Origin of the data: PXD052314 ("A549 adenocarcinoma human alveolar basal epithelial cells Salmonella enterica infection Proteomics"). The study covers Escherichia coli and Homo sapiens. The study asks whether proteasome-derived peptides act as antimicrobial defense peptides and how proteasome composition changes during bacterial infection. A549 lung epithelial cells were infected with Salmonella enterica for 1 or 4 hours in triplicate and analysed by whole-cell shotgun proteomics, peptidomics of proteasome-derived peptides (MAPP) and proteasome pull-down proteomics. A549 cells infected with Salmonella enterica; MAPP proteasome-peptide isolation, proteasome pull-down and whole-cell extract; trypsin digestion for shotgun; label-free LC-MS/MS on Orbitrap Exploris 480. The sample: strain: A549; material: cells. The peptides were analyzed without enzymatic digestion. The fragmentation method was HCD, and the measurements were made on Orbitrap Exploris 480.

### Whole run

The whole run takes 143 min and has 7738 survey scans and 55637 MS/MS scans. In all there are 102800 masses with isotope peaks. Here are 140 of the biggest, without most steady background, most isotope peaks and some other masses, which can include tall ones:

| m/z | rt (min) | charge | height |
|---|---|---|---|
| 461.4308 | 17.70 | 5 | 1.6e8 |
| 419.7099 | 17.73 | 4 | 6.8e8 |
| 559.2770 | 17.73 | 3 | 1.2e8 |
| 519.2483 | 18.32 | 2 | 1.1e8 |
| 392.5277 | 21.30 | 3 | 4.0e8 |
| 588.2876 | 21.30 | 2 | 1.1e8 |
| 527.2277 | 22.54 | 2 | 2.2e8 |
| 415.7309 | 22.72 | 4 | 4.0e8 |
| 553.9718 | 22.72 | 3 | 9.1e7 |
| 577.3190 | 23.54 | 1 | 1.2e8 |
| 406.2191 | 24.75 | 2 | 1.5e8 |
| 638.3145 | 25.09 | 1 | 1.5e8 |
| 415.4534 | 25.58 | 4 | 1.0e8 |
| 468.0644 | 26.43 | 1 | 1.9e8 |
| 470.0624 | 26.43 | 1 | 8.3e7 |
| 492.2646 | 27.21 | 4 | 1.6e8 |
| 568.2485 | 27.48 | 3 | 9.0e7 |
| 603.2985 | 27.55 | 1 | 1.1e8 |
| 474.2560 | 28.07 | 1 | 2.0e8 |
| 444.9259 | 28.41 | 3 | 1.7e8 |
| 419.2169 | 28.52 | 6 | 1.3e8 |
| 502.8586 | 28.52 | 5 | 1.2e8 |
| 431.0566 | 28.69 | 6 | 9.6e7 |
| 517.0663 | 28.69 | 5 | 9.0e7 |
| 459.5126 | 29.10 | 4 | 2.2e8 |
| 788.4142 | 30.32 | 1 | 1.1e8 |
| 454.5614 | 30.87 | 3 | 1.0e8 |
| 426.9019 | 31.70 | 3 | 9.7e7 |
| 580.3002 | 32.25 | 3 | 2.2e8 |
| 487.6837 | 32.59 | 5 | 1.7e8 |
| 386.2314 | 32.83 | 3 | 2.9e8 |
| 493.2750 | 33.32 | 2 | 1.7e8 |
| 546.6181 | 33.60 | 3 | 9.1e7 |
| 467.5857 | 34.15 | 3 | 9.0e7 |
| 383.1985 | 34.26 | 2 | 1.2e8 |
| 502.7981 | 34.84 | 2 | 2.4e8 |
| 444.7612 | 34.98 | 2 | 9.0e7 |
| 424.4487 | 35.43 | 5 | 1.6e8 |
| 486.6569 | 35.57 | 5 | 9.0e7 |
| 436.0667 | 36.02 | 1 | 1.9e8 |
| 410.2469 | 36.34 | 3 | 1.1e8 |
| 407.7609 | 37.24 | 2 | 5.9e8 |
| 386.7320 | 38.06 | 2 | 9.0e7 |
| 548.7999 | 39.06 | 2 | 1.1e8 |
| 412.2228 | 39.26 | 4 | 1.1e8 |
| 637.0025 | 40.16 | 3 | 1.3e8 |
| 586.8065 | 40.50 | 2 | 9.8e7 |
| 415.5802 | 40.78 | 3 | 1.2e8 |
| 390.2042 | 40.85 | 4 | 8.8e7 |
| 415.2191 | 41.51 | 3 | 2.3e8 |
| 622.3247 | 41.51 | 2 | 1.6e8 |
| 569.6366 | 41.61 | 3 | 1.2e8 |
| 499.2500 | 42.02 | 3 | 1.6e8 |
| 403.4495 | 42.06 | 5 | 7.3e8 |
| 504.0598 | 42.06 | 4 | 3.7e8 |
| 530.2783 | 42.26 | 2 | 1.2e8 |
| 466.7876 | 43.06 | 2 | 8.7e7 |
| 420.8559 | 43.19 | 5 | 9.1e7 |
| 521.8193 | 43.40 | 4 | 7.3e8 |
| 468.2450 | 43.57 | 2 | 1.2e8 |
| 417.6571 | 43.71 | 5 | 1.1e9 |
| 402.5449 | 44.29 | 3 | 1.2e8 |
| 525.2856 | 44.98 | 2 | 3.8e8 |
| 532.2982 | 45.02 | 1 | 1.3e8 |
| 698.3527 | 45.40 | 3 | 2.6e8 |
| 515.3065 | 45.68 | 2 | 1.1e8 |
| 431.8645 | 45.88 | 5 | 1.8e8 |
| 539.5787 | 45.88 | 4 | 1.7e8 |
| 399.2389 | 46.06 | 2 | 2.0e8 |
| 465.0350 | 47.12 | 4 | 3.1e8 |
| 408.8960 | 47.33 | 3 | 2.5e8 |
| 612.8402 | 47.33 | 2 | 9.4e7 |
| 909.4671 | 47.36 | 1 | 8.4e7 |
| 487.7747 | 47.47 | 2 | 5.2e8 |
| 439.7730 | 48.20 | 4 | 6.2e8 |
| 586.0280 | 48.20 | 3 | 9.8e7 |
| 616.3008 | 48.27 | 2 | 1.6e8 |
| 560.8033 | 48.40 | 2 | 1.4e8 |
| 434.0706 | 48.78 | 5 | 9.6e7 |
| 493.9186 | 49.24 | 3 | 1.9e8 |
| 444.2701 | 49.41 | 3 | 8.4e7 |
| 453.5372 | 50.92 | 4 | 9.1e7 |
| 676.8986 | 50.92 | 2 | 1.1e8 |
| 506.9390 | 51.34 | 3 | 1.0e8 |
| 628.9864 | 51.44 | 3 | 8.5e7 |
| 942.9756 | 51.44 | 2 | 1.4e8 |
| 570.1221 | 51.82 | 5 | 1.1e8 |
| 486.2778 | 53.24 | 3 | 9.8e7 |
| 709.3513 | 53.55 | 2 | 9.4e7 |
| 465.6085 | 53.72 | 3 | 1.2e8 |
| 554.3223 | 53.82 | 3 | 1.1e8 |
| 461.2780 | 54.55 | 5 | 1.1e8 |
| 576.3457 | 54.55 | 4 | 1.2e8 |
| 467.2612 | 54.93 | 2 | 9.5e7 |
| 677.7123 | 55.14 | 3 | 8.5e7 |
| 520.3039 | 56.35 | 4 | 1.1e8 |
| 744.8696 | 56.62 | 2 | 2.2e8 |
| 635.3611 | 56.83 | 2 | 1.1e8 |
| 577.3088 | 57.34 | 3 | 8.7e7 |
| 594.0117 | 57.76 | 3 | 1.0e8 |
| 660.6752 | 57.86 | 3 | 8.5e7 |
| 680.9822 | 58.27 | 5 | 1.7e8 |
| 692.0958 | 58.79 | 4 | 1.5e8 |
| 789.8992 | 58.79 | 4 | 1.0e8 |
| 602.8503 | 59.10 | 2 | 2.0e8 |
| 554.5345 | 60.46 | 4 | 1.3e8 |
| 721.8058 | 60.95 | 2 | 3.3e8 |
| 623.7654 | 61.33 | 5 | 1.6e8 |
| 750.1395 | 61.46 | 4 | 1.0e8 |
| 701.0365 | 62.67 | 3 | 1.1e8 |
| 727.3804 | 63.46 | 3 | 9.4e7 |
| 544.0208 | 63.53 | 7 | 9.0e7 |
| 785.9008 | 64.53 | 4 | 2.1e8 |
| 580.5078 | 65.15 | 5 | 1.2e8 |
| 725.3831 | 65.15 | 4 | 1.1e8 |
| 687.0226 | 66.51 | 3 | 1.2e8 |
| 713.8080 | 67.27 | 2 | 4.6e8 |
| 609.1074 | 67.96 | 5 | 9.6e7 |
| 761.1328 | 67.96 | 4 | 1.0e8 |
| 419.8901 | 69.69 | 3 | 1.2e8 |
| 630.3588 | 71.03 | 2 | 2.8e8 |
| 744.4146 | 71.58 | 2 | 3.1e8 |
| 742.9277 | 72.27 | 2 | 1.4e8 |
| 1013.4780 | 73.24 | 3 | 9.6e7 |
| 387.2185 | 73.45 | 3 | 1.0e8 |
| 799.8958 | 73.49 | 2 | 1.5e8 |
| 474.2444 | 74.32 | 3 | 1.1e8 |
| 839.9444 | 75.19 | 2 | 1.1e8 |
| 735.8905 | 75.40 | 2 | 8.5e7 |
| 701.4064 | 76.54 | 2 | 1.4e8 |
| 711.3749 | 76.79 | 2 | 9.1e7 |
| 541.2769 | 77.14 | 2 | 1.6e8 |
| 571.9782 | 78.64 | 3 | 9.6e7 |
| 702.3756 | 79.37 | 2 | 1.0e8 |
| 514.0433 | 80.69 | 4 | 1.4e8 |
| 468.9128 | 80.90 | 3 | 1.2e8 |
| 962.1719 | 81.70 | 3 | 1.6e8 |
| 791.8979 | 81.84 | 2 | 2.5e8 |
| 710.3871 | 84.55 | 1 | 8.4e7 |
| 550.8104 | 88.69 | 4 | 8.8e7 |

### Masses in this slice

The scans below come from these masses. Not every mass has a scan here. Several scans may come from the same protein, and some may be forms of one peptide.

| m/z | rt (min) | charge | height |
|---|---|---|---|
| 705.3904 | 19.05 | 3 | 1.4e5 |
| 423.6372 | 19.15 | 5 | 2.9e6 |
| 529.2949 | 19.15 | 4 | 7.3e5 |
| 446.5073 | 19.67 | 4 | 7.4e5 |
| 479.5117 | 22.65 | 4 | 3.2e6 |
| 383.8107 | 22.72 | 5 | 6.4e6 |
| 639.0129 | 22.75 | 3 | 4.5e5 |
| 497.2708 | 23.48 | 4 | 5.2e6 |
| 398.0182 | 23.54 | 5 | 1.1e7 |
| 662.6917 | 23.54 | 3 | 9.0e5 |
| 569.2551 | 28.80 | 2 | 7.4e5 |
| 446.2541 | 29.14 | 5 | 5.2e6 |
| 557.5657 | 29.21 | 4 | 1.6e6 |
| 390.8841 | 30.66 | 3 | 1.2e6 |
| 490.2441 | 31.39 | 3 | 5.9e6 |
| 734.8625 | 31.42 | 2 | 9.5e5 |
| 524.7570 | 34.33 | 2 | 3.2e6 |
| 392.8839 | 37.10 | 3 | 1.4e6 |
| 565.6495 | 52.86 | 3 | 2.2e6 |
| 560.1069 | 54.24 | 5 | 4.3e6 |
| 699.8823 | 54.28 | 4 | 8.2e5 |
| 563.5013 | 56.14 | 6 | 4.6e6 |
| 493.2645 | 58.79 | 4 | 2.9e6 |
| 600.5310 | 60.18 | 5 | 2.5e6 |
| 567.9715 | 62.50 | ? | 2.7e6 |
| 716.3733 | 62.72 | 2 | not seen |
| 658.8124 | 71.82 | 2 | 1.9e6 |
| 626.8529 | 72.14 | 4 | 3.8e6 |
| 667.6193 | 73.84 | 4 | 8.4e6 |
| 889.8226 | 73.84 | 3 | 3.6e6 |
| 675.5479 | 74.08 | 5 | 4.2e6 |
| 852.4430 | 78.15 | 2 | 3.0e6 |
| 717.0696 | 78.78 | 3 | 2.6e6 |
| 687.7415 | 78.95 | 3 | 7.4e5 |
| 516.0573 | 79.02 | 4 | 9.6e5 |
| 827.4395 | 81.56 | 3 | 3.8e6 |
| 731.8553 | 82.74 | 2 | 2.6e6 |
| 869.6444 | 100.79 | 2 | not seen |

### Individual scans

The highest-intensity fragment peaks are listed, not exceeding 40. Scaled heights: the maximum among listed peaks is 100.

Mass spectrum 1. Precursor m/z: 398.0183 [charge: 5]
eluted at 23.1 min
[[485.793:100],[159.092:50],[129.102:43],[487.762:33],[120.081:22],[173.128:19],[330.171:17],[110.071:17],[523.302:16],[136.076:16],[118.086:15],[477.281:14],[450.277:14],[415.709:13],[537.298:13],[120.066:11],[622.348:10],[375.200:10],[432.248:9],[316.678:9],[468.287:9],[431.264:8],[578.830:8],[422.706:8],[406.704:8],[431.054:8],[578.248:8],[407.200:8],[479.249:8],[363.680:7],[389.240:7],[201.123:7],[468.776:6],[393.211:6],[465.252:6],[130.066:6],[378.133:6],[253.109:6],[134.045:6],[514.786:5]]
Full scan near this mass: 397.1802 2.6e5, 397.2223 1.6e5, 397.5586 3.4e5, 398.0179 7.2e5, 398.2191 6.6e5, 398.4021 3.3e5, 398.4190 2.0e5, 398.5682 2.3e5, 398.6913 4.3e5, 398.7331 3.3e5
Suggested sequence: RKGESGQSWPRLTKERA (fairly high)
Source protein: Prostaglandin E synthase 3 (PTGES3, Q15185)
Fragment ions:
y3 +ERA	375.200
y8 2+	485.793
y9 2+ +W	578.830
y10 2+ +S	622.348
b8 2+	415.709
y8-NH3 2+	477.281
b7-NH3 2+	363.680
b8-H2O 2+	406.704
b8-NH3 2+	407.200
Imm-W	159.092

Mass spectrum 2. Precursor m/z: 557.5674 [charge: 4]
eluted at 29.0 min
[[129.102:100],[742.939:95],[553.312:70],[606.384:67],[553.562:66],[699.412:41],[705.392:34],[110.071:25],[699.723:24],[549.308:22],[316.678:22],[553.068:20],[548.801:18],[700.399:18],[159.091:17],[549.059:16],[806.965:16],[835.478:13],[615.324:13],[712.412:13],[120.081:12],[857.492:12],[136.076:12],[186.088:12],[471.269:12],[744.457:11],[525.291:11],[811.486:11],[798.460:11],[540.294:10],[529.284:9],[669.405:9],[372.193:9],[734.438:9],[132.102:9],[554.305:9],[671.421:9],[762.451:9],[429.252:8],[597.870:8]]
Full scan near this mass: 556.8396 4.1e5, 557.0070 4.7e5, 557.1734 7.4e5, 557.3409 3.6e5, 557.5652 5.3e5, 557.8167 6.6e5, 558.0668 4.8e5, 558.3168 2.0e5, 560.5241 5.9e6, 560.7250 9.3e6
Suggested sequence: RKGESGQSWPRLTKERAKL (fairly high)
Source protein: Prostaglandin E synthase 3 (PTGES3, Q15185)
Fragment ions:
y1 +L	132.102
y10 2+	606.384
y12 2+ +SW	742.939
y13 2+ +Q	806.965
y14 2+ +G	835.478
b4	471.269
b6 +SG	615.324
b7 2+ +Q	372.193
y10-NH3 2+	597.870
y13-NH3 2+	798.460
b5-H2O	540.294
precursor-H2O 4+	553.068
precursor-NH3 4+	553.312
internal GQ	186.088
Imm-W	159.091
precursor-NH3 4+ iso1	553.562

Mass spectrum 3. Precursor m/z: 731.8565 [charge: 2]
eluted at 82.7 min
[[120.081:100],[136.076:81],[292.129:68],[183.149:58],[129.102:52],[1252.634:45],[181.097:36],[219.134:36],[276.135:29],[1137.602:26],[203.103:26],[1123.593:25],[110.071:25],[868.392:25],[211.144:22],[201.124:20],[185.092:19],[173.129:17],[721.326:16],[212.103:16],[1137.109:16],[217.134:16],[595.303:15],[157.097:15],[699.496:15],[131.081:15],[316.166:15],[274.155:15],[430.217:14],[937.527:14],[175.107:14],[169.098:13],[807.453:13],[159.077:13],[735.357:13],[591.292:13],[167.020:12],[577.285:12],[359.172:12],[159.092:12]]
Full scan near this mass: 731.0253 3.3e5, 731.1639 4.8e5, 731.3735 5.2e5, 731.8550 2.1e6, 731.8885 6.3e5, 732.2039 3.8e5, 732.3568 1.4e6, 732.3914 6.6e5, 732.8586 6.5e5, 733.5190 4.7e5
Suggested sequence: YQFNPAFFQTTV (fairly high)
Source protein: Eukaryotic translation initiation factor 3 subunit K (EIF3K, Q9UBQ5)
Fragment ions:
y2 +TV	219.134
y5 +FQT	595.303
b2 +YQ	292.129
b6	721.326
b7 +F	868.392
y2-H2O	201.124
y5-H2O	577.285
internal PAF	316.166
internal FNP	359.172
internal PAFFQ	591.292
Imm-F	120.081
Imm-Y	136.076

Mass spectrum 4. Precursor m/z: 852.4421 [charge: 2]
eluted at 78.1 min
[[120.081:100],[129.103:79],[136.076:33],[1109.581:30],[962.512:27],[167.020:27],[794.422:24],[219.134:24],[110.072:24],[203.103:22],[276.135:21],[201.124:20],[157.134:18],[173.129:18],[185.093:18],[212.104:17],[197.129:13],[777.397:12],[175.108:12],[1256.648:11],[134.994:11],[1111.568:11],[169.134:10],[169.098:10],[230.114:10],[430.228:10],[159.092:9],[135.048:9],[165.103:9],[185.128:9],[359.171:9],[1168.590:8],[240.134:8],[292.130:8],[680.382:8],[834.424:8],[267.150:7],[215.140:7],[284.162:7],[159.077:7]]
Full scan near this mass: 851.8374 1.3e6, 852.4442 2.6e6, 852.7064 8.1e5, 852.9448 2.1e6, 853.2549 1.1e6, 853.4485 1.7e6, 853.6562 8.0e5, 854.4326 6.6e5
Compared with scan 3, the neutral mass is about 241.17 Da heavier. The peaks in common include that scan's y2. Shifted by that mass: scan 3's b6 to 962.512 (b8 here), b7 to 1109.581 (b9 here).
Suggested sequence: KLYQFNPAFFQTTV (fairly high)
Source protein: Eukaryotic translation initiation factor 3 subunit K (EIF3K, Q9UBQ5)
Fragment ions:
y2 +TV	219.134
b5	680.382
b6 +N	794.422
b8 +PA	962.512
b9 +F	1109.581
b10 +F	1256.648
y2-H2O	201.124
y4-H2O	430.228
b6-NH3	777.397
internal PA	169.098
internal TT-CO	175.108
internal TT-H2O	185.093
internal TT	203.103
internal NP	212.104
internal QT	230.114
internal QF	276.135
internal YQ	292.130
internal FNP	359.171
Imm-F	120.081
Imm-Y	136.076

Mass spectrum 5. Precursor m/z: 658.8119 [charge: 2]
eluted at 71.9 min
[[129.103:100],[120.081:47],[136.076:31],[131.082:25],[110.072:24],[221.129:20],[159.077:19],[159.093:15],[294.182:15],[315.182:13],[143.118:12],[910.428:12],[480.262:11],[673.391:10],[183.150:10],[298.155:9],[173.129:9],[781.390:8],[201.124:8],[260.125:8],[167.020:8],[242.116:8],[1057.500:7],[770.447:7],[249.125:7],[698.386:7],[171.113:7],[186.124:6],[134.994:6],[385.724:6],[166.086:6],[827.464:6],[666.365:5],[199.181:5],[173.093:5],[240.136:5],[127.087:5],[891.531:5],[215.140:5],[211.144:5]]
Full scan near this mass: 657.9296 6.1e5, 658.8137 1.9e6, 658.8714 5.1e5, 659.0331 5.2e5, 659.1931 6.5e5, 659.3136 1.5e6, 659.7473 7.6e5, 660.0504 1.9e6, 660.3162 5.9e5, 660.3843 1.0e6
Suggested sequence: SATFEDSVWKF (high)
Source protein: ATP-dependent RNA helicase DDX19A (DDX19A, Q9NUU7) (or a close relative)
Fragment ions:
y1 +F	166.086
y2 +K	294.182
y3 +W	480.262
y5 +SV	666.365
y6 +D	781.390
y7 +E	910.428
y8 +F	1057.500
b2 +SA	159.077
b3 +T	260.125
b3-H2O	242.116
a2	131.082
Imm-F	120.081
Imm-W	159.093

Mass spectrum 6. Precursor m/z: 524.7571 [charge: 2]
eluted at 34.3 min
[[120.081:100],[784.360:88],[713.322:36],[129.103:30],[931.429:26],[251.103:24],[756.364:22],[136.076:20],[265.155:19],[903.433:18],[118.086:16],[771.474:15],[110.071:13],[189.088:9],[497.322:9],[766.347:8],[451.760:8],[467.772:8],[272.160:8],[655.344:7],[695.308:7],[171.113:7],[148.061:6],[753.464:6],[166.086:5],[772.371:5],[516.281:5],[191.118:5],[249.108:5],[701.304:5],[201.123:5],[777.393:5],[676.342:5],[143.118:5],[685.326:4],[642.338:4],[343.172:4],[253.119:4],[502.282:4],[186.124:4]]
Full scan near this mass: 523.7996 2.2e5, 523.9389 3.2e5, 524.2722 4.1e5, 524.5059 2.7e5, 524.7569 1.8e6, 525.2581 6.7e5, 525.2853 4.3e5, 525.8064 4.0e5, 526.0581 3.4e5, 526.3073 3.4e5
Suggested sequence: EGRPSGEAFV (fairly high)
Source protein: Heterogeneous nuclear ribonucleoprotein H (HNRNPH1, P31943) (or a close relative)
Fragment ions:
y1 +V	118.086
y2 +F	265.155
b3 +EGR	343.172
b7	713.322
b8 +A	784.360
b9 +F	931.429
b7-H2O	695.308
b8-H2O	766.347
a7	685.326
a8	756.364
a9	903.433
Imm-F	120.081

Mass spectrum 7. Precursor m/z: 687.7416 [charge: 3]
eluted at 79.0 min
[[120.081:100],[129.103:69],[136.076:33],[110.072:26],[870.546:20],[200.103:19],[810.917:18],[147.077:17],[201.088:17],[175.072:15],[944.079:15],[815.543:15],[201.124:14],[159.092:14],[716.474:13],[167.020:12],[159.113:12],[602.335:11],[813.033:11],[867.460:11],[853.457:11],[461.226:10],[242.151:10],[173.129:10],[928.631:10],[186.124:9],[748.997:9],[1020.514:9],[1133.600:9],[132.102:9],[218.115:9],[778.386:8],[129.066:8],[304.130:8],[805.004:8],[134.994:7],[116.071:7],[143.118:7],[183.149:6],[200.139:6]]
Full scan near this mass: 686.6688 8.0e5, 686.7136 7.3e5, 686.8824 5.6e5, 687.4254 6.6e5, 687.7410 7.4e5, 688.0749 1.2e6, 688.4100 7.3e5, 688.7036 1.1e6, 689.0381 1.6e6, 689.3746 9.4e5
Suggested sequence: SSFDQTVRVLIVTKLNKI (high)
Source protein: Dynein axonemal assembly factor 10 (DNAAF10, Q96MX6)
Fragment ions:
y1 +I	132.102
y6	716.474
y7 +V	815.543
y8 +I	928.631
y13 2+	748.997
y14 2+ +Q	813.033
y15 2+ +D	870.546
y16 2+ +F	944.079
b2 +SS	175.072
b8 2+	461.226
b9 +V	1020.514
b10 +L	1133.600
b3-H2O	304.130
a2	147.077
internal TV-CO	173.129
internal TV	201.124
Imm-F	120.081

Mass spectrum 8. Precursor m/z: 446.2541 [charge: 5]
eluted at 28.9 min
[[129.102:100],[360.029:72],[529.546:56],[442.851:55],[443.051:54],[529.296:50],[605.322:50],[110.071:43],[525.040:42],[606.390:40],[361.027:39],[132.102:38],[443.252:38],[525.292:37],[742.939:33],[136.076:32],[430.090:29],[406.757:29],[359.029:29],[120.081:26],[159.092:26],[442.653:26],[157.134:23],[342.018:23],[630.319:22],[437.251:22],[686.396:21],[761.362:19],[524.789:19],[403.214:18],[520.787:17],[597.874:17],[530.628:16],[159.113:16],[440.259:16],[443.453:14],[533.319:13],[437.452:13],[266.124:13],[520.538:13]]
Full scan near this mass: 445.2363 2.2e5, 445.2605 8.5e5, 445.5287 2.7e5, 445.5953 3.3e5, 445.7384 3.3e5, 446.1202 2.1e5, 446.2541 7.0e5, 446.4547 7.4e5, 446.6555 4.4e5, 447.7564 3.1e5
Same neutral mass as scan 2, at another charge and at about the same time. Recurring here: that scan's y1, y10 2+ and y12 2+.
Suggested sequence: RKGESGQSWPRLTKERAKL (low)
Source protein: Prostaglandin E synthase 3 (PTGES3, Q15185), if the peptide is right
Fragment ions:
y1 +L	132.102
y10 2+	606.390
y12 2+ +SW	742.939
y10-NH3 2+	597.874
precursor-H2O 5+	442.653
precursor-NH3 5+	442.851
Imm-W	159.092
precursor-NH3 5+ iso1	443.051
precursor-NH3 5+ iso2	443.252
precursor-NH3 5+ iso3	443.453

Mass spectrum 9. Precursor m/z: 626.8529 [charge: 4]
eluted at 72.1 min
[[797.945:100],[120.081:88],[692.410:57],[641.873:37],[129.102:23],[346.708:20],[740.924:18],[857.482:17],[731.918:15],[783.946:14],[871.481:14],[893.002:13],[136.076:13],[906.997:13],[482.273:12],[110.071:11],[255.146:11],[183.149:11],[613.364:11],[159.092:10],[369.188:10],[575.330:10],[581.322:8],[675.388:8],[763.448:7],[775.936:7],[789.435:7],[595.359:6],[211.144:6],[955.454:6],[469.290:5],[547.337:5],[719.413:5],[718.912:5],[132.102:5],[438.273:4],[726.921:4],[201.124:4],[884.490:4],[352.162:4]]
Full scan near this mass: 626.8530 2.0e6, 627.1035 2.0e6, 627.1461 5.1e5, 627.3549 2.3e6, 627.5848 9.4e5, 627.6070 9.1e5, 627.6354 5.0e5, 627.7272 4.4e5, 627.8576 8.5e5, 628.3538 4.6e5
Suggested sequence: RQALPQVRLYGPTNFAPIINHV (high)
Source protein: Copine-1 (CPNE1, Q99829)
Fragment ions:
y2 +HV	255.146
y3 +N	369.188
y4 +I	482.273
y5 +I	595.359
y6 +P	692.410
y6 2+	346.708
y7 +A	763.448
b4	469.290
b10 2+	613.364
b11 2+ +G	641.873
b13 2+ +PT	740.924
b14 2+ +N	797.945
b15 2+ +F	871.481
b15 3+	581.322
b16 2+ +A	906.997
y3-NH3	352.162
y6-NH3	675.388
b13-H2O 2+	731.918
b14-NH3 2+	789.435
internal LP-CO	183.149
internal LP	211.144
internal LPQV	438.273
internal PIINH	575.330
Imm-H	110.071
Imm-F	120.081
Imm-Y	136.076

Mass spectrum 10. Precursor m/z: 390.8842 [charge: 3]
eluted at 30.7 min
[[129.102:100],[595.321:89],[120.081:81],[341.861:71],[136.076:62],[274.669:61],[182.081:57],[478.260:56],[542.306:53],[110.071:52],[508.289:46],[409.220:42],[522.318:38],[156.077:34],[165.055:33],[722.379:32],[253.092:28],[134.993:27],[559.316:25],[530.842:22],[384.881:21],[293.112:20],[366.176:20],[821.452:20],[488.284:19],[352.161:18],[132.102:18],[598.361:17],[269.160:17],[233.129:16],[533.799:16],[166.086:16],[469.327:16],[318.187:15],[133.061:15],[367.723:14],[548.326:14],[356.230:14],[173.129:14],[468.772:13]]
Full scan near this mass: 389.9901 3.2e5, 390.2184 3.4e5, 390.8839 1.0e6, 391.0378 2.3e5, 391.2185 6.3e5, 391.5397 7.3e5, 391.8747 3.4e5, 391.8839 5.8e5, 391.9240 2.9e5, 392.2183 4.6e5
Suggested sequence: SKRGFSVRSF (high)
Source protein: RNA polymerase II subunit A C-terminal domain phosphatase SSU72 (SSU72, Q9NP77)
Fragment ions:
y1 +F	166.086
y3 +RS	409.220
y4 +V	508.289
y5 +S	595.321
y8 2+ +RGF	478.260
y9 2+ +K	542.306
y9-NH3 2+	533.799
precursor-H2O 3+	384.881
Imm-F	120.081
Probable second peptide in the scan: VDHVYAIREA (3+), giving b3 352.161, y4 488.284, y5 559.316, y6 722.379, y7 821.452

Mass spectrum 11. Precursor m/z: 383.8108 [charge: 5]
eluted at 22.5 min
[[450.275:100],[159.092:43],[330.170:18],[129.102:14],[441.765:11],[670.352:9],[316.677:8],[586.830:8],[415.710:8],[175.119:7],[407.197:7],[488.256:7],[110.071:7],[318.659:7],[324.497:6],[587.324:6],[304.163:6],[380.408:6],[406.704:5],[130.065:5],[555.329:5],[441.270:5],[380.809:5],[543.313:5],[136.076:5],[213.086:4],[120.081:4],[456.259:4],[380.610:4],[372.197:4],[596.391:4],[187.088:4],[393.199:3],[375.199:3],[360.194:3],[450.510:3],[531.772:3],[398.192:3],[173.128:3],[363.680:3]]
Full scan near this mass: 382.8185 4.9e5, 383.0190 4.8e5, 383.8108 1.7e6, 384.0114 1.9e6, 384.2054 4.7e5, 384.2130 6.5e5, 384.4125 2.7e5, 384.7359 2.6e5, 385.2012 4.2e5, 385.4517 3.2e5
Against scan 1, the neutral mass is about 71.04 Da lighter. The peaks in common include scan 1's b8 2+. Moved by the same mass, divided by the ion's charge: scan 1's y3 to 304.163 (y2 here), y8 2+ to 450.275 (y7 2+ here), y9 2+ to 543.313 (y8 2+ here), y10 2+ to 586.830 (y9 2+ here).
Suggested sequence: RKGESGQSWPRLTKER (fairly high)
Source protein: Prostaglandin E synthase 3 (PTGES3, Q15185)
Fragment ions:
y1 +R	175.119
y2 +E	304.163
y7 2+	450.275
y8 2+ +W	543.313
y9 2+ +S	586.830
b7 2+	372.197
b8 2+ +S	415.710
y7-H2O 2+	441.270
y7-NH3 2+	441.765
b7-NH3 2+	363.680
b8-H2O 2+	406.704
b8-NH3 2+	407.197
precursor-NH3 5+	380.408
internal PRLTK	596.391
Imm-W	159.092
precursor-NH3 5+ iso1	380.610
precursor-NH3 5+ iso2	380.809

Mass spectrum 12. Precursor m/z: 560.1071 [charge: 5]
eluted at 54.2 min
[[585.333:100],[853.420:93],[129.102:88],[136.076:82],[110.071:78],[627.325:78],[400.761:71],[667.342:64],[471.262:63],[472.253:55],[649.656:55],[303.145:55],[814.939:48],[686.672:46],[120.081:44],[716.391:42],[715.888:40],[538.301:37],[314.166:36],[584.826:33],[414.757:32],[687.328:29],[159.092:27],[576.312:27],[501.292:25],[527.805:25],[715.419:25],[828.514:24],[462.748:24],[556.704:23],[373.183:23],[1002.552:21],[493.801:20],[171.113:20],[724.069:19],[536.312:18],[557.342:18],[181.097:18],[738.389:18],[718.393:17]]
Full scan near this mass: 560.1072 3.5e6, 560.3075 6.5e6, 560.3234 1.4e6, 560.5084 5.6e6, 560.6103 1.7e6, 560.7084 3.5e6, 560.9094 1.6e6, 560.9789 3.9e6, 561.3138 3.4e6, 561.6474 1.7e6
Suggested sequence: RSEVIKNNLNPTWKRFSVPVQHF (fairly high)
Source protein: Copine-1 (CPNE1, Q99829)
Fragment ions:
y2 +HF	303.145
y5 +PVQ	627.325
y5 2+	314.166
y11 2+	715.888
y13 2+ +PT	814.939
b3 +RSE	373.183
b4 +V	472.253
b5 +I	585.333
b8 2+ +KNN	471.262
b9 2+ +L	527.805
b10 2+ +N	584.826
b18 3+	724.069
b8-NH3 2+	462.748
b10-NH3 2+	576.312
a5	557.342
precursor-NH3 5+	556.704
Imm-H	110.071
Imm-F	120.081
Imm-W	159.092
y11 2+ iso1	716.391

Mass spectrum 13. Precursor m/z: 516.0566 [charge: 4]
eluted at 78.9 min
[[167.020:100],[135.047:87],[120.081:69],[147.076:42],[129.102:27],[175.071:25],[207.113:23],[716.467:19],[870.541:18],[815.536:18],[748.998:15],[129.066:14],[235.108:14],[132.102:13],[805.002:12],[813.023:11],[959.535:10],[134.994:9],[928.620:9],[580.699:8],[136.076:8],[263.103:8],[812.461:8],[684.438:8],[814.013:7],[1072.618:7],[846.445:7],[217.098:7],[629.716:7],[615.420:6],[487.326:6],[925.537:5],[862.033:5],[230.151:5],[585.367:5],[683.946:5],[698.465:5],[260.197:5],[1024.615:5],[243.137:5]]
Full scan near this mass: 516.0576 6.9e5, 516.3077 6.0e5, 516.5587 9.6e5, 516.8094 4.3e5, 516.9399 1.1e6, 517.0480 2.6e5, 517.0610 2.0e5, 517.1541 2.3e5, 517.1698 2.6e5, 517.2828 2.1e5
Same neutral mass as scan 7, in a different charge state and at about the same time. Shared peaks include that scan's b2, y1, y6, y7, y8, y13 2+, y14 2+ and y15 2+.
Suggested sequence: SSFDQTVRVLIVTKLNKI (high)
Source protein: Dynein axonemal assembly factor 10 (DNAAF10, Q96MX6)
Fragment ions:
y1 +I	132.102
y2 +K	260.197
y4 +LN	487.326
y5 +K	615.420
y6 +T	716.467
y7 +V	815.536
y8 +I	928.620
y13 2+	748.998
y14 2+ +Q	813.023
y15 2+ +D	870.541
y15 3+	580.699
y16 3+ +F	629.716
b2 +SS	175.071
y15-NH3 2+	862.033
a2	147.076
internal SF-CO	207.113
internal SF-H2O	217.098
internal TK	230.151
internal SF	235.108
internal FD	263.103
Imm-F	120.081

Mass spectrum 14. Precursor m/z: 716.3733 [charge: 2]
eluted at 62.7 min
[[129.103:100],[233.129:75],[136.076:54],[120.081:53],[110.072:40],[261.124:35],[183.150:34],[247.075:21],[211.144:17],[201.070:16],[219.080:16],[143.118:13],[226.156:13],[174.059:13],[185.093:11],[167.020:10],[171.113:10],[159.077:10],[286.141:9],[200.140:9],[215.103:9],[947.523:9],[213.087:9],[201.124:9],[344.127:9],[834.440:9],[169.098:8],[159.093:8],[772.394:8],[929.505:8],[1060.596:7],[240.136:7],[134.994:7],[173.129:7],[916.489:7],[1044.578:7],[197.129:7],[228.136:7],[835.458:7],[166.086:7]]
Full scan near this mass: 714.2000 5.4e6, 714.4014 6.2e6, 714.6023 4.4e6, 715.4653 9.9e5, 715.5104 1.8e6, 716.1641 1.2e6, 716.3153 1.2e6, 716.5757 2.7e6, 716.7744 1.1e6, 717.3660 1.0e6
Suggested sequence: unassigned

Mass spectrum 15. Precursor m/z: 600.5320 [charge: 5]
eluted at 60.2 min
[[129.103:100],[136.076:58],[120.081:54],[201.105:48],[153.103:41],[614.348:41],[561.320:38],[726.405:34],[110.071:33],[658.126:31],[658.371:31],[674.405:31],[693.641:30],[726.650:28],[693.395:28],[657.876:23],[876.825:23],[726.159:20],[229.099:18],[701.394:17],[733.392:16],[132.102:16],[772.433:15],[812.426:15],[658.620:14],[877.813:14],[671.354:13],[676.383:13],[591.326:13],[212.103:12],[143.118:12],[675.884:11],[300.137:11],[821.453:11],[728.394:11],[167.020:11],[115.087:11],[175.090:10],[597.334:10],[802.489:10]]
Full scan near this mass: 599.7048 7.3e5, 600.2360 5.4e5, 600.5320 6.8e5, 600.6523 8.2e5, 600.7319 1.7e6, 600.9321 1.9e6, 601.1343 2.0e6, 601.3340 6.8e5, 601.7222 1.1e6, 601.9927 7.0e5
Suggested sequence: unidentified

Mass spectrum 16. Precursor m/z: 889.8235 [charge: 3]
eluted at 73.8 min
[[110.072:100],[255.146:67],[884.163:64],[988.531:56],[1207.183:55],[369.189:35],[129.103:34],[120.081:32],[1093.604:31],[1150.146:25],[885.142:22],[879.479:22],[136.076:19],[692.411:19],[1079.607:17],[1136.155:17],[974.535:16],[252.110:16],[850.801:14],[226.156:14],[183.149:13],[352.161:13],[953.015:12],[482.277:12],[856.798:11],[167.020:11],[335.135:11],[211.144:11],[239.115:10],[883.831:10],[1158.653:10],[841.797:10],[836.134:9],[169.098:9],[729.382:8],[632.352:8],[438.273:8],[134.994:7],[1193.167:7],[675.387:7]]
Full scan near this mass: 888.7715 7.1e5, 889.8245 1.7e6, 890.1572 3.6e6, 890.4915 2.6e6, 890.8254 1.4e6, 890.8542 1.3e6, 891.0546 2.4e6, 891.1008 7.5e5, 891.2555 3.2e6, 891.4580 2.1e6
Against scan 9, the neutral mass is about 163.07 Da heavier. Recurring here: scan 9's y2, y3, y4 and y6. Moved by the same mass, divided by the ion's charge: scan 9's b4 to 632.352 (b5 here), b14 2+ to 879.479 (b15 2+ here), b15 2+ to 953.015 (b16 2+ here), b16 2+ to 988.531 (b17 2+ here).
Suggested sequence: YRQALPQVRLYGPTNFAPIINHV (fairly high)
Source protein: Copine-1 (CPNE1, Q99829)
Fragment ions:
y2 +HV	255.146
y3 +N	369.189
y4 +I	482.277
y6 +PI	692.411
b5	632.352
b15 2+	879.479
b16 2+ +F	953.015
b17 2+ +A	988.531
b19 2+ +PI	1093.604
b20 2+ +I	1150.146
y3-NH3	352.161
y6-NH3	675.387
precursor-H2O 3+	883.831
internal AP	169.098
internal LP-CO	183.149
internal LP	211.144
internal NH	252.110
internal LPQV	438.273
Imm-H	110.072
Imm-F	120.081
Imm-Y	136.076

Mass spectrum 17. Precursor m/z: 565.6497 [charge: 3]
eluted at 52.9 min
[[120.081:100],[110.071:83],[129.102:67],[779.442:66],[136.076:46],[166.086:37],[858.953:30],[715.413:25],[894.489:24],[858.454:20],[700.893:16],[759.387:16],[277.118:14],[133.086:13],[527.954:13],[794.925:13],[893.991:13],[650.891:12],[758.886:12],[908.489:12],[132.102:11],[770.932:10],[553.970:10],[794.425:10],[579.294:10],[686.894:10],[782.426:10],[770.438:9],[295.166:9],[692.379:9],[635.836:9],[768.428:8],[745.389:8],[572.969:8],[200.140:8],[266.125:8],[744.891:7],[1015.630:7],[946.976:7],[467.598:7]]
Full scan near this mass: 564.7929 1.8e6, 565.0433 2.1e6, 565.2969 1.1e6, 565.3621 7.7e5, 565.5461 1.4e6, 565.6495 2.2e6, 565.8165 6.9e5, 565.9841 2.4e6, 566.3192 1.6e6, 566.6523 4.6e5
Suggested sequence: HQEERPIRQILYL (high)
Source protein: Eukaryotic translation initiation factor 3 subunit K (EIF3K, Q9UBQ5)
Fragment ions:
y1 +L	132.102
y2 +Y	295.166
y8	1015.630
y10 2+ +ER	650.891
y11 2+ +E	715.413
y12 2+ +Q	779.442
b2 +HQ	266.125
b11 2+	700.893
b12 2+ +Y	782.426
y12-H2O 2+	770.438
y12-NH3 2+	770.932
b9-NH3 2+	579.294
b10-NH3 2+	635.836
b11-NH3 2+	692.379
Imm-H	110.071
Imm-Y	136.076

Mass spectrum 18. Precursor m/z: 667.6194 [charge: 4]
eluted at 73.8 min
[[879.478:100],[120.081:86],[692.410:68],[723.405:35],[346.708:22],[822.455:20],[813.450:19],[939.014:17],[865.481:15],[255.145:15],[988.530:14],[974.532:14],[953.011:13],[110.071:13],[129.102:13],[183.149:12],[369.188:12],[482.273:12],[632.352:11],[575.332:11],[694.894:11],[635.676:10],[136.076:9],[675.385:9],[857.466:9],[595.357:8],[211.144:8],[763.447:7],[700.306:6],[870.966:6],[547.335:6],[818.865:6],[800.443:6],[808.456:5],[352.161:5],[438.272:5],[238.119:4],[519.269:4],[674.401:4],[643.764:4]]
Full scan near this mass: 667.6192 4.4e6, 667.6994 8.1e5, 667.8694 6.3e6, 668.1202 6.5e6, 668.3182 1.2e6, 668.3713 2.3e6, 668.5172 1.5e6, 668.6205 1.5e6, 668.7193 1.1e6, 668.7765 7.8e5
The same neutral mass as scan 16, in a different charge state and at about the same time. The peaks in common include scan 16's b5, b15 2+, b16 2+, b17 2+, y2, y3, y4 and y6.
Suggested sequence: YRQALPQVRLYGPTNFAPIINHV (high)
Source protein: Copine-1 (CPNE1, Q99829)
Fragment ions:
y2 +HV	255.145
y3 +N	369.188
y4 +I	482.273
y5 +I	595.357
y6 +P	692.410
y6 2+	346.708
y7 +A	763.447
b4	519.269
b5 +L	632.352
b7 +PQ	857.466
b11 2+	694.894
b12 2+ +G	723.405
b14 2+ +PT	822.455
b15 2+ +N	879.478
b16 2+ +F	953.011
b16 3+	635.676
b17 2+ +A	988.530
y3-NH3	352.161
y6-NH3	675.385
b14-H2O 2+	813.450
b15-NH3 2+	870.966
internal LP-CO	183.149
internal LP	211.144
internal LPQV	438.272
internal PIINH	575.332
Imm-H	110.071
Imm-F	120.081
Imm-Y	136.076

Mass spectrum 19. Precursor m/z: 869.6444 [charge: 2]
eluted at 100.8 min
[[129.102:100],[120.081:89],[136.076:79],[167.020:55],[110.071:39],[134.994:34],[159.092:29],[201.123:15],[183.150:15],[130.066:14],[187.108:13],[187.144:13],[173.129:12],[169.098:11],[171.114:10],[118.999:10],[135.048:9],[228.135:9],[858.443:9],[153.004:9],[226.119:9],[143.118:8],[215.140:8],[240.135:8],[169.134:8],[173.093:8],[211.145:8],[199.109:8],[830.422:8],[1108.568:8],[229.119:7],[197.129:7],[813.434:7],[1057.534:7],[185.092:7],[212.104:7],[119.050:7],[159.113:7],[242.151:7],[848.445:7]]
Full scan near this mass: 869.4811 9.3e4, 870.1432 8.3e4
Suggested sequence: not identified

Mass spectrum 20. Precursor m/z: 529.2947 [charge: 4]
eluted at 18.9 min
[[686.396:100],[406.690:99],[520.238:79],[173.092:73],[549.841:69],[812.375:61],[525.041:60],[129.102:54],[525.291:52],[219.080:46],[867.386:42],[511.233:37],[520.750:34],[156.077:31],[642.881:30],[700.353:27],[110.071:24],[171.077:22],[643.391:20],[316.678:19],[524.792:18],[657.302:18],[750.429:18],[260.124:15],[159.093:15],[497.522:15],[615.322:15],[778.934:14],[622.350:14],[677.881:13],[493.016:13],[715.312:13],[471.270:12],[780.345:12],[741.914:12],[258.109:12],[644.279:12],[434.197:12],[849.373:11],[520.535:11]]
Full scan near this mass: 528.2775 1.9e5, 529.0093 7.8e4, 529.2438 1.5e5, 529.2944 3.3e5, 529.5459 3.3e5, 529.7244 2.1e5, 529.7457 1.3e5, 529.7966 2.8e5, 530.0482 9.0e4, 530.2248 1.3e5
Relative to scan 2, this peptide measures about 113.09 Da lighter. Shared peaks include scan 2's b4 and b6. Moved by the same mass, divided by the ion's charge: that scan's y10 2+ to 549.841 (y9 2+ here), y12 2+ to 686.396 (y11 2+ here), y13 2+ to 750.429 (y12 2+ here), y14 2+ to 778.934 (y13 2+ here).
Suggested sequence: RKGESGQSWPRLTKERAK (fairly high)
Source protein: Prostaglandin E synthase 3 (PTGES3, Q15185)
Fragment ions:
y9 2+	549.841
y10 2+ +W	642.881
y11 2+ +S	686.396
y12 2+ +Q	750.429
y13 2+ +G	778.934
b4	471.270
b6 +SG	615.322
y1-H2O	129.102
y11-NH3 2+	677.881
y12-NH3 2+	741.914
precursor-H2O 4+	524.792
precursor-NH3 4+	525.041
Imm-W	159.093
precursor-NH3 4+ iso1	525.291

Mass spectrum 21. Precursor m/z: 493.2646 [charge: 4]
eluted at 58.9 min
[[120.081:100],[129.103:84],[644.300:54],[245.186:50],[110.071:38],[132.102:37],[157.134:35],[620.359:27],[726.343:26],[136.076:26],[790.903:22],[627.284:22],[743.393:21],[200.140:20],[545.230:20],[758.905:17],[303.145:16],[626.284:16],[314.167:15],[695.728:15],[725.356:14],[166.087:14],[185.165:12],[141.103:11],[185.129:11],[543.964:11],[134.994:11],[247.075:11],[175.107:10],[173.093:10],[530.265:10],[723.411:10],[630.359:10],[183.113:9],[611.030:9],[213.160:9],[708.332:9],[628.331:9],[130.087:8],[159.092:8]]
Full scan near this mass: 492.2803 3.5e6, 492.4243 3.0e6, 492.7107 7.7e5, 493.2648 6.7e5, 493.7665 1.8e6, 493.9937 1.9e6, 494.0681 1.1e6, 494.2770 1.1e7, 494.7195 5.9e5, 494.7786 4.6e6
Suggested sequence: NLNPTWKRFSVPVQHF (fairly high)
Source protein: Copine-1 (CPNE1, Q99829)
Fragment ions:
y1 +F	166.087
y2 +H	303.145
y5 2+ +PVQ	314.167
a2	200.140
Imm-H	110.071
Imm-F	120.081
Imm-W	159.092

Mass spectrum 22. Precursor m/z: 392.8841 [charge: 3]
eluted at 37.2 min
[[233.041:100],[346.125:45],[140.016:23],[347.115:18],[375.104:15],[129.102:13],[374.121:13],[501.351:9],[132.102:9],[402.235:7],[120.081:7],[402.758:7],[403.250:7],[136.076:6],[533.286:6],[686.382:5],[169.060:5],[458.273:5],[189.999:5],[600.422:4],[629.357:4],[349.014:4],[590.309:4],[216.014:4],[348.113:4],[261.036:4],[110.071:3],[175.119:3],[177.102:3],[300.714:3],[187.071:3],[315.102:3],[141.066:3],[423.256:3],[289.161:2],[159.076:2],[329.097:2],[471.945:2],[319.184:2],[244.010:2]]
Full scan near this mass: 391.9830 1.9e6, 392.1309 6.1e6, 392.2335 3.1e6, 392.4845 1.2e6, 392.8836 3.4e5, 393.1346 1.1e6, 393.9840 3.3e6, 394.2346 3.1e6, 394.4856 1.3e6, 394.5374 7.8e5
Suggested sequence: EGGEGFVVKVR (fairly high)
Source protein: Heterogeneous nuclear ribonucleoprotein H (HNRNPH1, P31943)
Fragment ions:
y1 +R	175.119
y4 +VKV	501.351
y5 +V	600.422
y5 2+	300.714
y7 2+ +GF	402.758
b2 +EG	187.071
y8-H2O 2+	458.273
b2-H2O	169.060
a2	159.076
Imm-F	120.081

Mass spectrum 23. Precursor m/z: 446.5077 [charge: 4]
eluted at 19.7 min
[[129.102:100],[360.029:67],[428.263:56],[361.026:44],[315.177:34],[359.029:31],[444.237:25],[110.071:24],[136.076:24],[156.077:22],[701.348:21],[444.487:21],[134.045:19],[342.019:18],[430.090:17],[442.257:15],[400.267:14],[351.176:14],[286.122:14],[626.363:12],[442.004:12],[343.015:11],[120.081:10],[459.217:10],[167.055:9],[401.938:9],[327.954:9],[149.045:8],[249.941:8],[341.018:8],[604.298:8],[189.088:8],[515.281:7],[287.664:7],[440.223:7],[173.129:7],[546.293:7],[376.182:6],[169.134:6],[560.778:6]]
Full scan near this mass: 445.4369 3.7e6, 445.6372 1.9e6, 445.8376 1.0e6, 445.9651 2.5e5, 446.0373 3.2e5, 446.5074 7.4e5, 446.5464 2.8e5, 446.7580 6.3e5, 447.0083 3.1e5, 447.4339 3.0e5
Suggested sequence: RSALPTKTVKPVENKD (high)
Source protein: Zinc finger HIT domain-containing protein 3 (ZNHIT3, Q15649)
Fragment ions:
y1 +D	134.045
y3 +NK	376.182
y5 +VE	604.298
y6 +P	701.348
y6 2+	351.176
y9 2+ +TVK	515.281
b3 +RSA	315.177
b4 +L	428.263
b6 +PT	626.363
a4	400.267
precursor-H2O 4+	442.004
precursor-NH3 4+	442.257

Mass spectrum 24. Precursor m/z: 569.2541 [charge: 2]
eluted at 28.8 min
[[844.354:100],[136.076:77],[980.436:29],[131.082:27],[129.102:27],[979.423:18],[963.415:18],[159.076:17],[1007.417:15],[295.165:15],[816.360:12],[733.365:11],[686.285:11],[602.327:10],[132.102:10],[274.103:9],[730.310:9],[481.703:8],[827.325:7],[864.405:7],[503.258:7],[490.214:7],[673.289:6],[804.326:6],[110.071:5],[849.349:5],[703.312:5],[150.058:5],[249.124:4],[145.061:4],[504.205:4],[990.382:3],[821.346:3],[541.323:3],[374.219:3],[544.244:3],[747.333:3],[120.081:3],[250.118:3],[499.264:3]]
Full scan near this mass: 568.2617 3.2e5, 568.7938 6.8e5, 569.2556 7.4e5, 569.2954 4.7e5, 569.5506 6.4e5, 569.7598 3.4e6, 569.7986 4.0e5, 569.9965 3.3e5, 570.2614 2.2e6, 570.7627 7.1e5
Suggested sequence: SGEMMVEQRA (fairly high)
Source protein: ATP-dependent RNA helicase DDX19A (DDX19A, Q9NUU7) (or a close relative)
Fragment ions:
y3 +QRA	374.219
y4 +E	503.258
y5 +V	602.327
y6 +M	733.365
y7 +M	864.405
b2 +SG	145.061
b3 +E	274.103

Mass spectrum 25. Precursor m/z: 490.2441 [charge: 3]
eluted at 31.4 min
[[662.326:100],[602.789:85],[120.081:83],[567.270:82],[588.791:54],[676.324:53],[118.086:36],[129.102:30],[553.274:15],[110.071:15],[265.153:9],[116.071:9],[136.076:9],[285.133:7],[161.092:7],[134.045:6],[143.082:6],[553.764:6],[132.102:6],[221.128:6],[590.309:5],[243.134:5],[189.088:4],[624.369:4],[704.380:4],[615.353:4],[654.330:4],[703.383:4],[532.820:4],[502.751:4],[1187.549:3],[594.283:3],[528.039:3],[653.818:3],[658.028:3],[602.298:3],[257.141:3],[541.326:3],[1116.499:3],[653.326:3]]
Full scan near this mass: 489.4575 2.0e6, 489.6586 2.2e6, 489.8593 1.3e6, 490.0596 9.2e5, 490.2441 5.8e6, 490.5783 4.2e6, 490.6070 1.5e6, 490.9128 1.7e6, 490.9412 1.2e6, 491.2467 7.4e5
Suggested sequence: YTREGRPSGEAFV (fairly high)
Source protein: Heterogeneous nuclear ribonucleoprotein H (HNRNPH1, P31943) (or a close relative)
Fragment ions:
y1 +V	118.086
y2 +F	265.153
y12 2+	653.326
b9 2+	502.751
b10 2+ +E	567.270
b11 2+ +A	602.789
b12 2+ +F	676.324
b10-NH3	1116.499
b11-NH3	1187.549
Imm-F	120.081
Imm-Y	136.076

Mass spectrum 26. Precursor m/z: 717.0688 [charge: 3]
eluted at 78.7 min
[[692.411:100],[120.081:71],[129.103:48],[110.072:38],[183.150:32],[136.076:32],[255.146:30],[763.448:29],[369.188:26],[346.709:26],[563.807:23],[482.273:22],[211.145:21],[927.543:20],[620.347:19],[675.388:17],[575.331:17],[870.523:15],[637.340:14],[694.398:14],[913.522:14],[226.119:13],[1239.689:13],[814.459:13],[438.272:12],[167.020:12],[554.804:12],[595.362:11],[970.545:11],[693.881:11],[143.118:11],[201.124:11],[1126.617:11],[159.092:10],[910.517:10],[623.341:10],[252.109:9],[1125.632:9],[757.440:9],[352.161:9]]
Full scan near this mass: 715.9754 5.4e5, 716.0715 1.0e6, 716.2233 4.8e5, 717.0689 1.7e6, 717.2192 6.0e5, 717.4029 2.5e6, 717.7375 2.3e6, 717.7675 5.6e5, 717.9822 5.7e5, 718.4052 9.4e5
Compared with scan 9, this peptide measures about 355.20 Da lighter. Shared peaks include scan 9's y2, y3, y4, y5, y6, y6 2+ and y7. Moved by the same mass, divided by the ion's charge: scan 9's b14 2+ to 620.347 (b11 2+ here), b15 2+ to 693.881 (b12 2+ here).
Suggested sequence: LPQVRLYGPTNFAPIINHV (high)
Source protein: Copine-1 (CPNE1, Q99829)
Fragment ions:
y2 +HV	255.146
y3 +N	369.188
y4 +I	482.273
y5 +I	595.362
y6 +P	692.411
y6 2+	346.709
y7 +A	763.448
y8 +F	910.517
b2 +LP	211.145
b4 +QV	438.272
b7 +RLY	870.523
b8 +G	927.543
b11 +PTN	1239.689
b11 2+	620.347
b12 2+ +F	693.881
y3-NH3	352.161
y6-NH3	675.388
a2	183.150
internal PQ	226.119
internal NH	252.109
internal PIINH	575.331
internal PQVRLY	757.440
Imm-H	110.072
Imm-F	120.081
Imm-Y	136.076

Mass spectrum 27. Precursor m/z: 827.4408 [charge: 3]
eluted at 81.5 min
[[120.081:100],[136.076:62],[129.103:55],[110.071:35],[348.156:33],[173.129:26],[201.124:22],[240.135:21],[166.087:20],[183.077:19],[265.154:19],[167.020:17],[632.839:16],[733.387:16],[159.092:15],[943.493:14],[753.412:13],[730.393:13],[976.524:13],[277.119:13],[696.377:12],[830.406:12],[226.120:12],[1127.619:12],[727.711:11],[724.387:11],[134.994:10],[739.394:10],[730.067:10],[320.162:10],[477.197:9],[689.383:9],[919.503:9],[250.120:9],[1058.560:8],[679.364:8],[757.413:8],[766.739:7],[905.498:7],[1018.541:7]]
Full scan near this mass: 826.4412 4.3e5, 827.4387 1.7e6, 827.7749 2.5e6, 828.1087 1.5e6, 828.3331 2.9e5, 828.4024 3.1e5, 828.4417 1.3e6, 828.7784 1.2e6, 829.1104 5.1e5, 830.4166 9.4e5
Suggested sequence: [+42.0106]-SAFEKPQIIAHIQKGFNYTVF (high)
Source protein: Dynein axonemal assembly factor 10 (DNAAF10, Q96MX6)
Fragment ions:
y1 +F	166.087
y2 +V	265.154
b3 +[+42.0106]-SAF	348.156
b4 +E	477.197
b7 +KPQ	830.406
b8 +I	943.493
b10 +IA	1127.619
b11 2+ +H	632.839
b12 2+ +I	689.383
b13 2+ +Q	753.412
b16 2+ +KGF	919.503
b17 2+ +N	976.524
y18-NH3 2+	1058.560
b2-H2O	183.077
a3	320.162
internal TV-CO	173.129
internal TV	201.124
internal PQ	226.120
internal FE	277.119
Imm-H	110.071
Imm-F	120.081
Imm-Y	136.076

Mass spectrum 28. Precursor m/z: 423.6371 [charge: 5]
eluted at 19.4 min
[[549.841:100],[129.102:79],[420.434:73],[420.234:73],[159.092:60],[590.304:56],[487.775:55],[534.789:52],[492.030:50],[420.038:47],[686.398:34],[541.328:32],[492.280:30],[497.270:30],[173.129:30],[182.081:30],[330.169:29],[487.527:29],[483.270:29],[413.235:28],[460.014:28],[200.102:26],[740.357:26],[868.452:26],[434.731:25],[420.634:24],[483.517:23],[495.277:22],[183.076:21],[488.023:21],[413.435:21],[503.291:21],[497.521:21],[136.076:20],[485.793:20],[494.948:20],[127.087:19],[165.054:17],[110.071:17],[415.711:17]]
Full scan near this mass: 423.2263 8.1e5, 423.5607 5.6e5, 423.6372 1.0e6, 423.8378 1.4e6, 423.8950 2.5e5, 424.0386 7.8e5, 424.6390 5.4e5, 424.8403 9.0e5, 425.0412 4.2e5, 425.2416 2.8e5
Relative to scan 1, this peptide measures about 128.09 Da heavier. The peaks in common include that scan's b8 2+. Moved by the same mass, divided by the ion's charge: that scan's y3 to 503.291 (y4 here), y8 2+ to 549.841 (y9 2+ here), y10 2+ to 686.398 (y11 2+ here).
Suggested sequence: RKGESGQSWPRLTKERAK (low)
Source protein: Prostaglandin E synthase 3 (PTGES3, Q15185), if the peptide is right
Fragment ions:
y4	503.291
y9 2+	549.841
y11 2+ +SW	686.398
b8 2+	415.711
y1-H2O	129.102
y9-NH3 2+	541.328
precursor-H2O 5+	420.038
precursor-NH3 5+	420.234
Imm-W	159.092
precursor-NH3 5+ iso1	420.434
precursor-NH3 5+ iso2	420.634

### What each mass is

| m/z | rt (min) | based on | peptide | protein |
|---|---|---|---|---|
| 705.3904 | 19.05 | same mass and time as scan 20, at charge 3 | RKGESGQSWPRLTKERAK | PTGES3 |
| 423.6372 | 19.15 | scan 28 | RKGESGQSWPRLTKERAK (uncertain) | PTGES3, if the peptide is right |
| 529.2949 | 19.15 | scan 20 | RKGESGQSWPRLTKERAK | PTGES3 |
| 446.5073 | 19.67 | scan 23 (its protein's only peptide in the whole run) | RSALPTKTVKPVENKD | ZNHIT3 (rests on one peptide) |
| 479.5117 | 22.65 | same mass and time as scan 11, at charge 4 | RKGESGQSWPRLTKER | PTGES3 |
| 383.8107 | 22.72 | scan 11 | RKGESGQSWPRLTKER | PTGES3 |
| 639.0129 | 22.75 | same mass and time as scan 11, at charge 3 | RKGESGQSWPRLTKER | PTGES3 |
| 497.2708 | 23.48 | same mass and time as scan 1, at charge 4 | RKGESGQSWPRLTKERA | PTGES3 |
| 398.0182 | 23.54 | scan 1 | RKGESGQSWPRLTKERA | PTGES3 |
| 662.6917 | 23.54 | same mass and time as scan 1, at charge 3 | RKGESGQSWPRLTKERA | PTGES3 |
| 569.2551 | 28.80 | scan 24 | SGEMMVEQRA | DDX19A (or a close relative) |
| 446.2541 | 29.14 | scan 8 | RKGESGQSWPRLTKERAKL (uncertain) | PTGES3, if the peptide is right |
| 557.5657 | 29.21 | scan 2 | RKGESGQSWPRLTKERAKL | PTGES3 |
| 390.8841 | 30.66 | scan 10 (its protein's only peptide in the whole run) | SKRGFSVRSF | SSU72 (rests on one peptide) |
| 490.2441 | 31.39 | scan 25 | YTREGRPSGEAFV | HNRNPH1 (or a close relative) |
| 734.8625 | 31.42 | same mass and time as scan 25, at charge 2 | YTREGRPSGEAFV | HNRNPH1 (or a close relative) |
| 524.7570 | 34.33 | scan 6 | EGRPSGEAFV | HNRNPH1 (or a close relative) |
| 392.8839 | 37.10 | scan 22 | EGGEGFVVKVR | HNRNPH1 |
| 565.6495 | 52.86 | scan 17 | HQEERPIRQILYL | EIF3K |
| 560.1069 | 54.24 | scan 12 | RSEVIKNNLNPTWKRFSVPVQHF | CPNE1 |
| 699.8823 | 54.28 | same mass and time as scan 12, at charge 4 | RSEVIKNNLNPTWKRFSVPVQHF | CPNE1 |
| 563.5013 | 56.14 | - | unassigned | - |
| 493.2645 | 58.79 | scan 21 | NLNPTWKRFSVPVQHF | CPNE1 |
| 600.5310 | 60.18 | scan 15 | unassigned | - |
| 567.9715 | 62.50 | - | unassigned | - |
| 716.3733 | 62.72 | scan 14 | unassigned | - |
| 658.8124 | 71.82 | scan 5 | SATFEDSVWKF | DDX19A (or a close relative) |
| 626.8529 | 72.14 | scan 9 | RQALPQVRLYGPTNFAPIINHV | CPNE1 |
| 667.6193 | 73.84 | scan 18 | YRQALPQVRLYGPTNFAPIINHV | CPNE1 |
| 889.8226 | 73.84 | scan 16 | YRQALPQVRLYGPTNFAPIINHV | CPNE1 |
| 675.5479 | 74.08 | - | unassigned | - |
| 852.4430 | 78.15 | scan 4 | KLYQFNPAFFQTTV | EIF3K |
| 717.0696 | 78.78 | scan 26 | LPQVRLYGPTNFAPIINHV | CPNE1 |
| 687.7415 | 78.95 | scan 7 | SSFDQTVRVLIVTKLNKI | DNAAF10 |
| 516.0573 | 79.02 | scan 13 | SSFDQTVRVLIVTKLNKI | DNAAF10 |
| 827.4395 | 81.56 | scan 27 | [+42.0106]-SAFEKPQIIAHIQKGFNYTVF | DNAAF10 |
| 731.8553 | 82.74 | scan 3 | YQFNPAFFQTTV | EIF3K |
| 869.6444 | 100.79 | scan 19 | unassigned | - |

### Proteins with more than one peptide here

- Scans 1, 2, 11 and 20: 4 peptides of Prostaglandin E synthase 3 (PTGES3, Q15185). These scans cover residues 78-96 of its 160 residues. Scans 8 and 28 may belong here too.
- Scans 3, 4 and 17: 3 peptides of Eukaryotic translation initiation factor 3 subunit K (EIF3K, Q9UBQ5). These scans cover residues 52-65 and 93-105 of its 218 residues.
- Scans 5 and 24: 2 peptides of ATP-dependent RNA helicase DDX19A (DDX19A, Q9NUU7). These scans cover residues 273-283 and 363-372 of its 478 residues. Each could also come from a close relative.
- Scans 6, 22 and 25: 3 peptides of Heterogeneous nuclear ribonucleoprotein H (HNRNPH1, P31943). These scans cover residues 6-16 and 47-59 of its 449 residues. 2 of the peptides could also come from a close relative.
- Scans 7, 13 and 27: 2 peptides of Dynein axonemal assembly factor 10 (DNAAF10, Q96MX6). These scans cover residues 2-22 and 340-357 of its 357 residues.
- Scans 9, 12, 16, 18, 21 and 26: 5 peptides of Copine-1 (CPNE1, Q99829). These scans cover residues 177-199 and 376-398 of its 537 residues.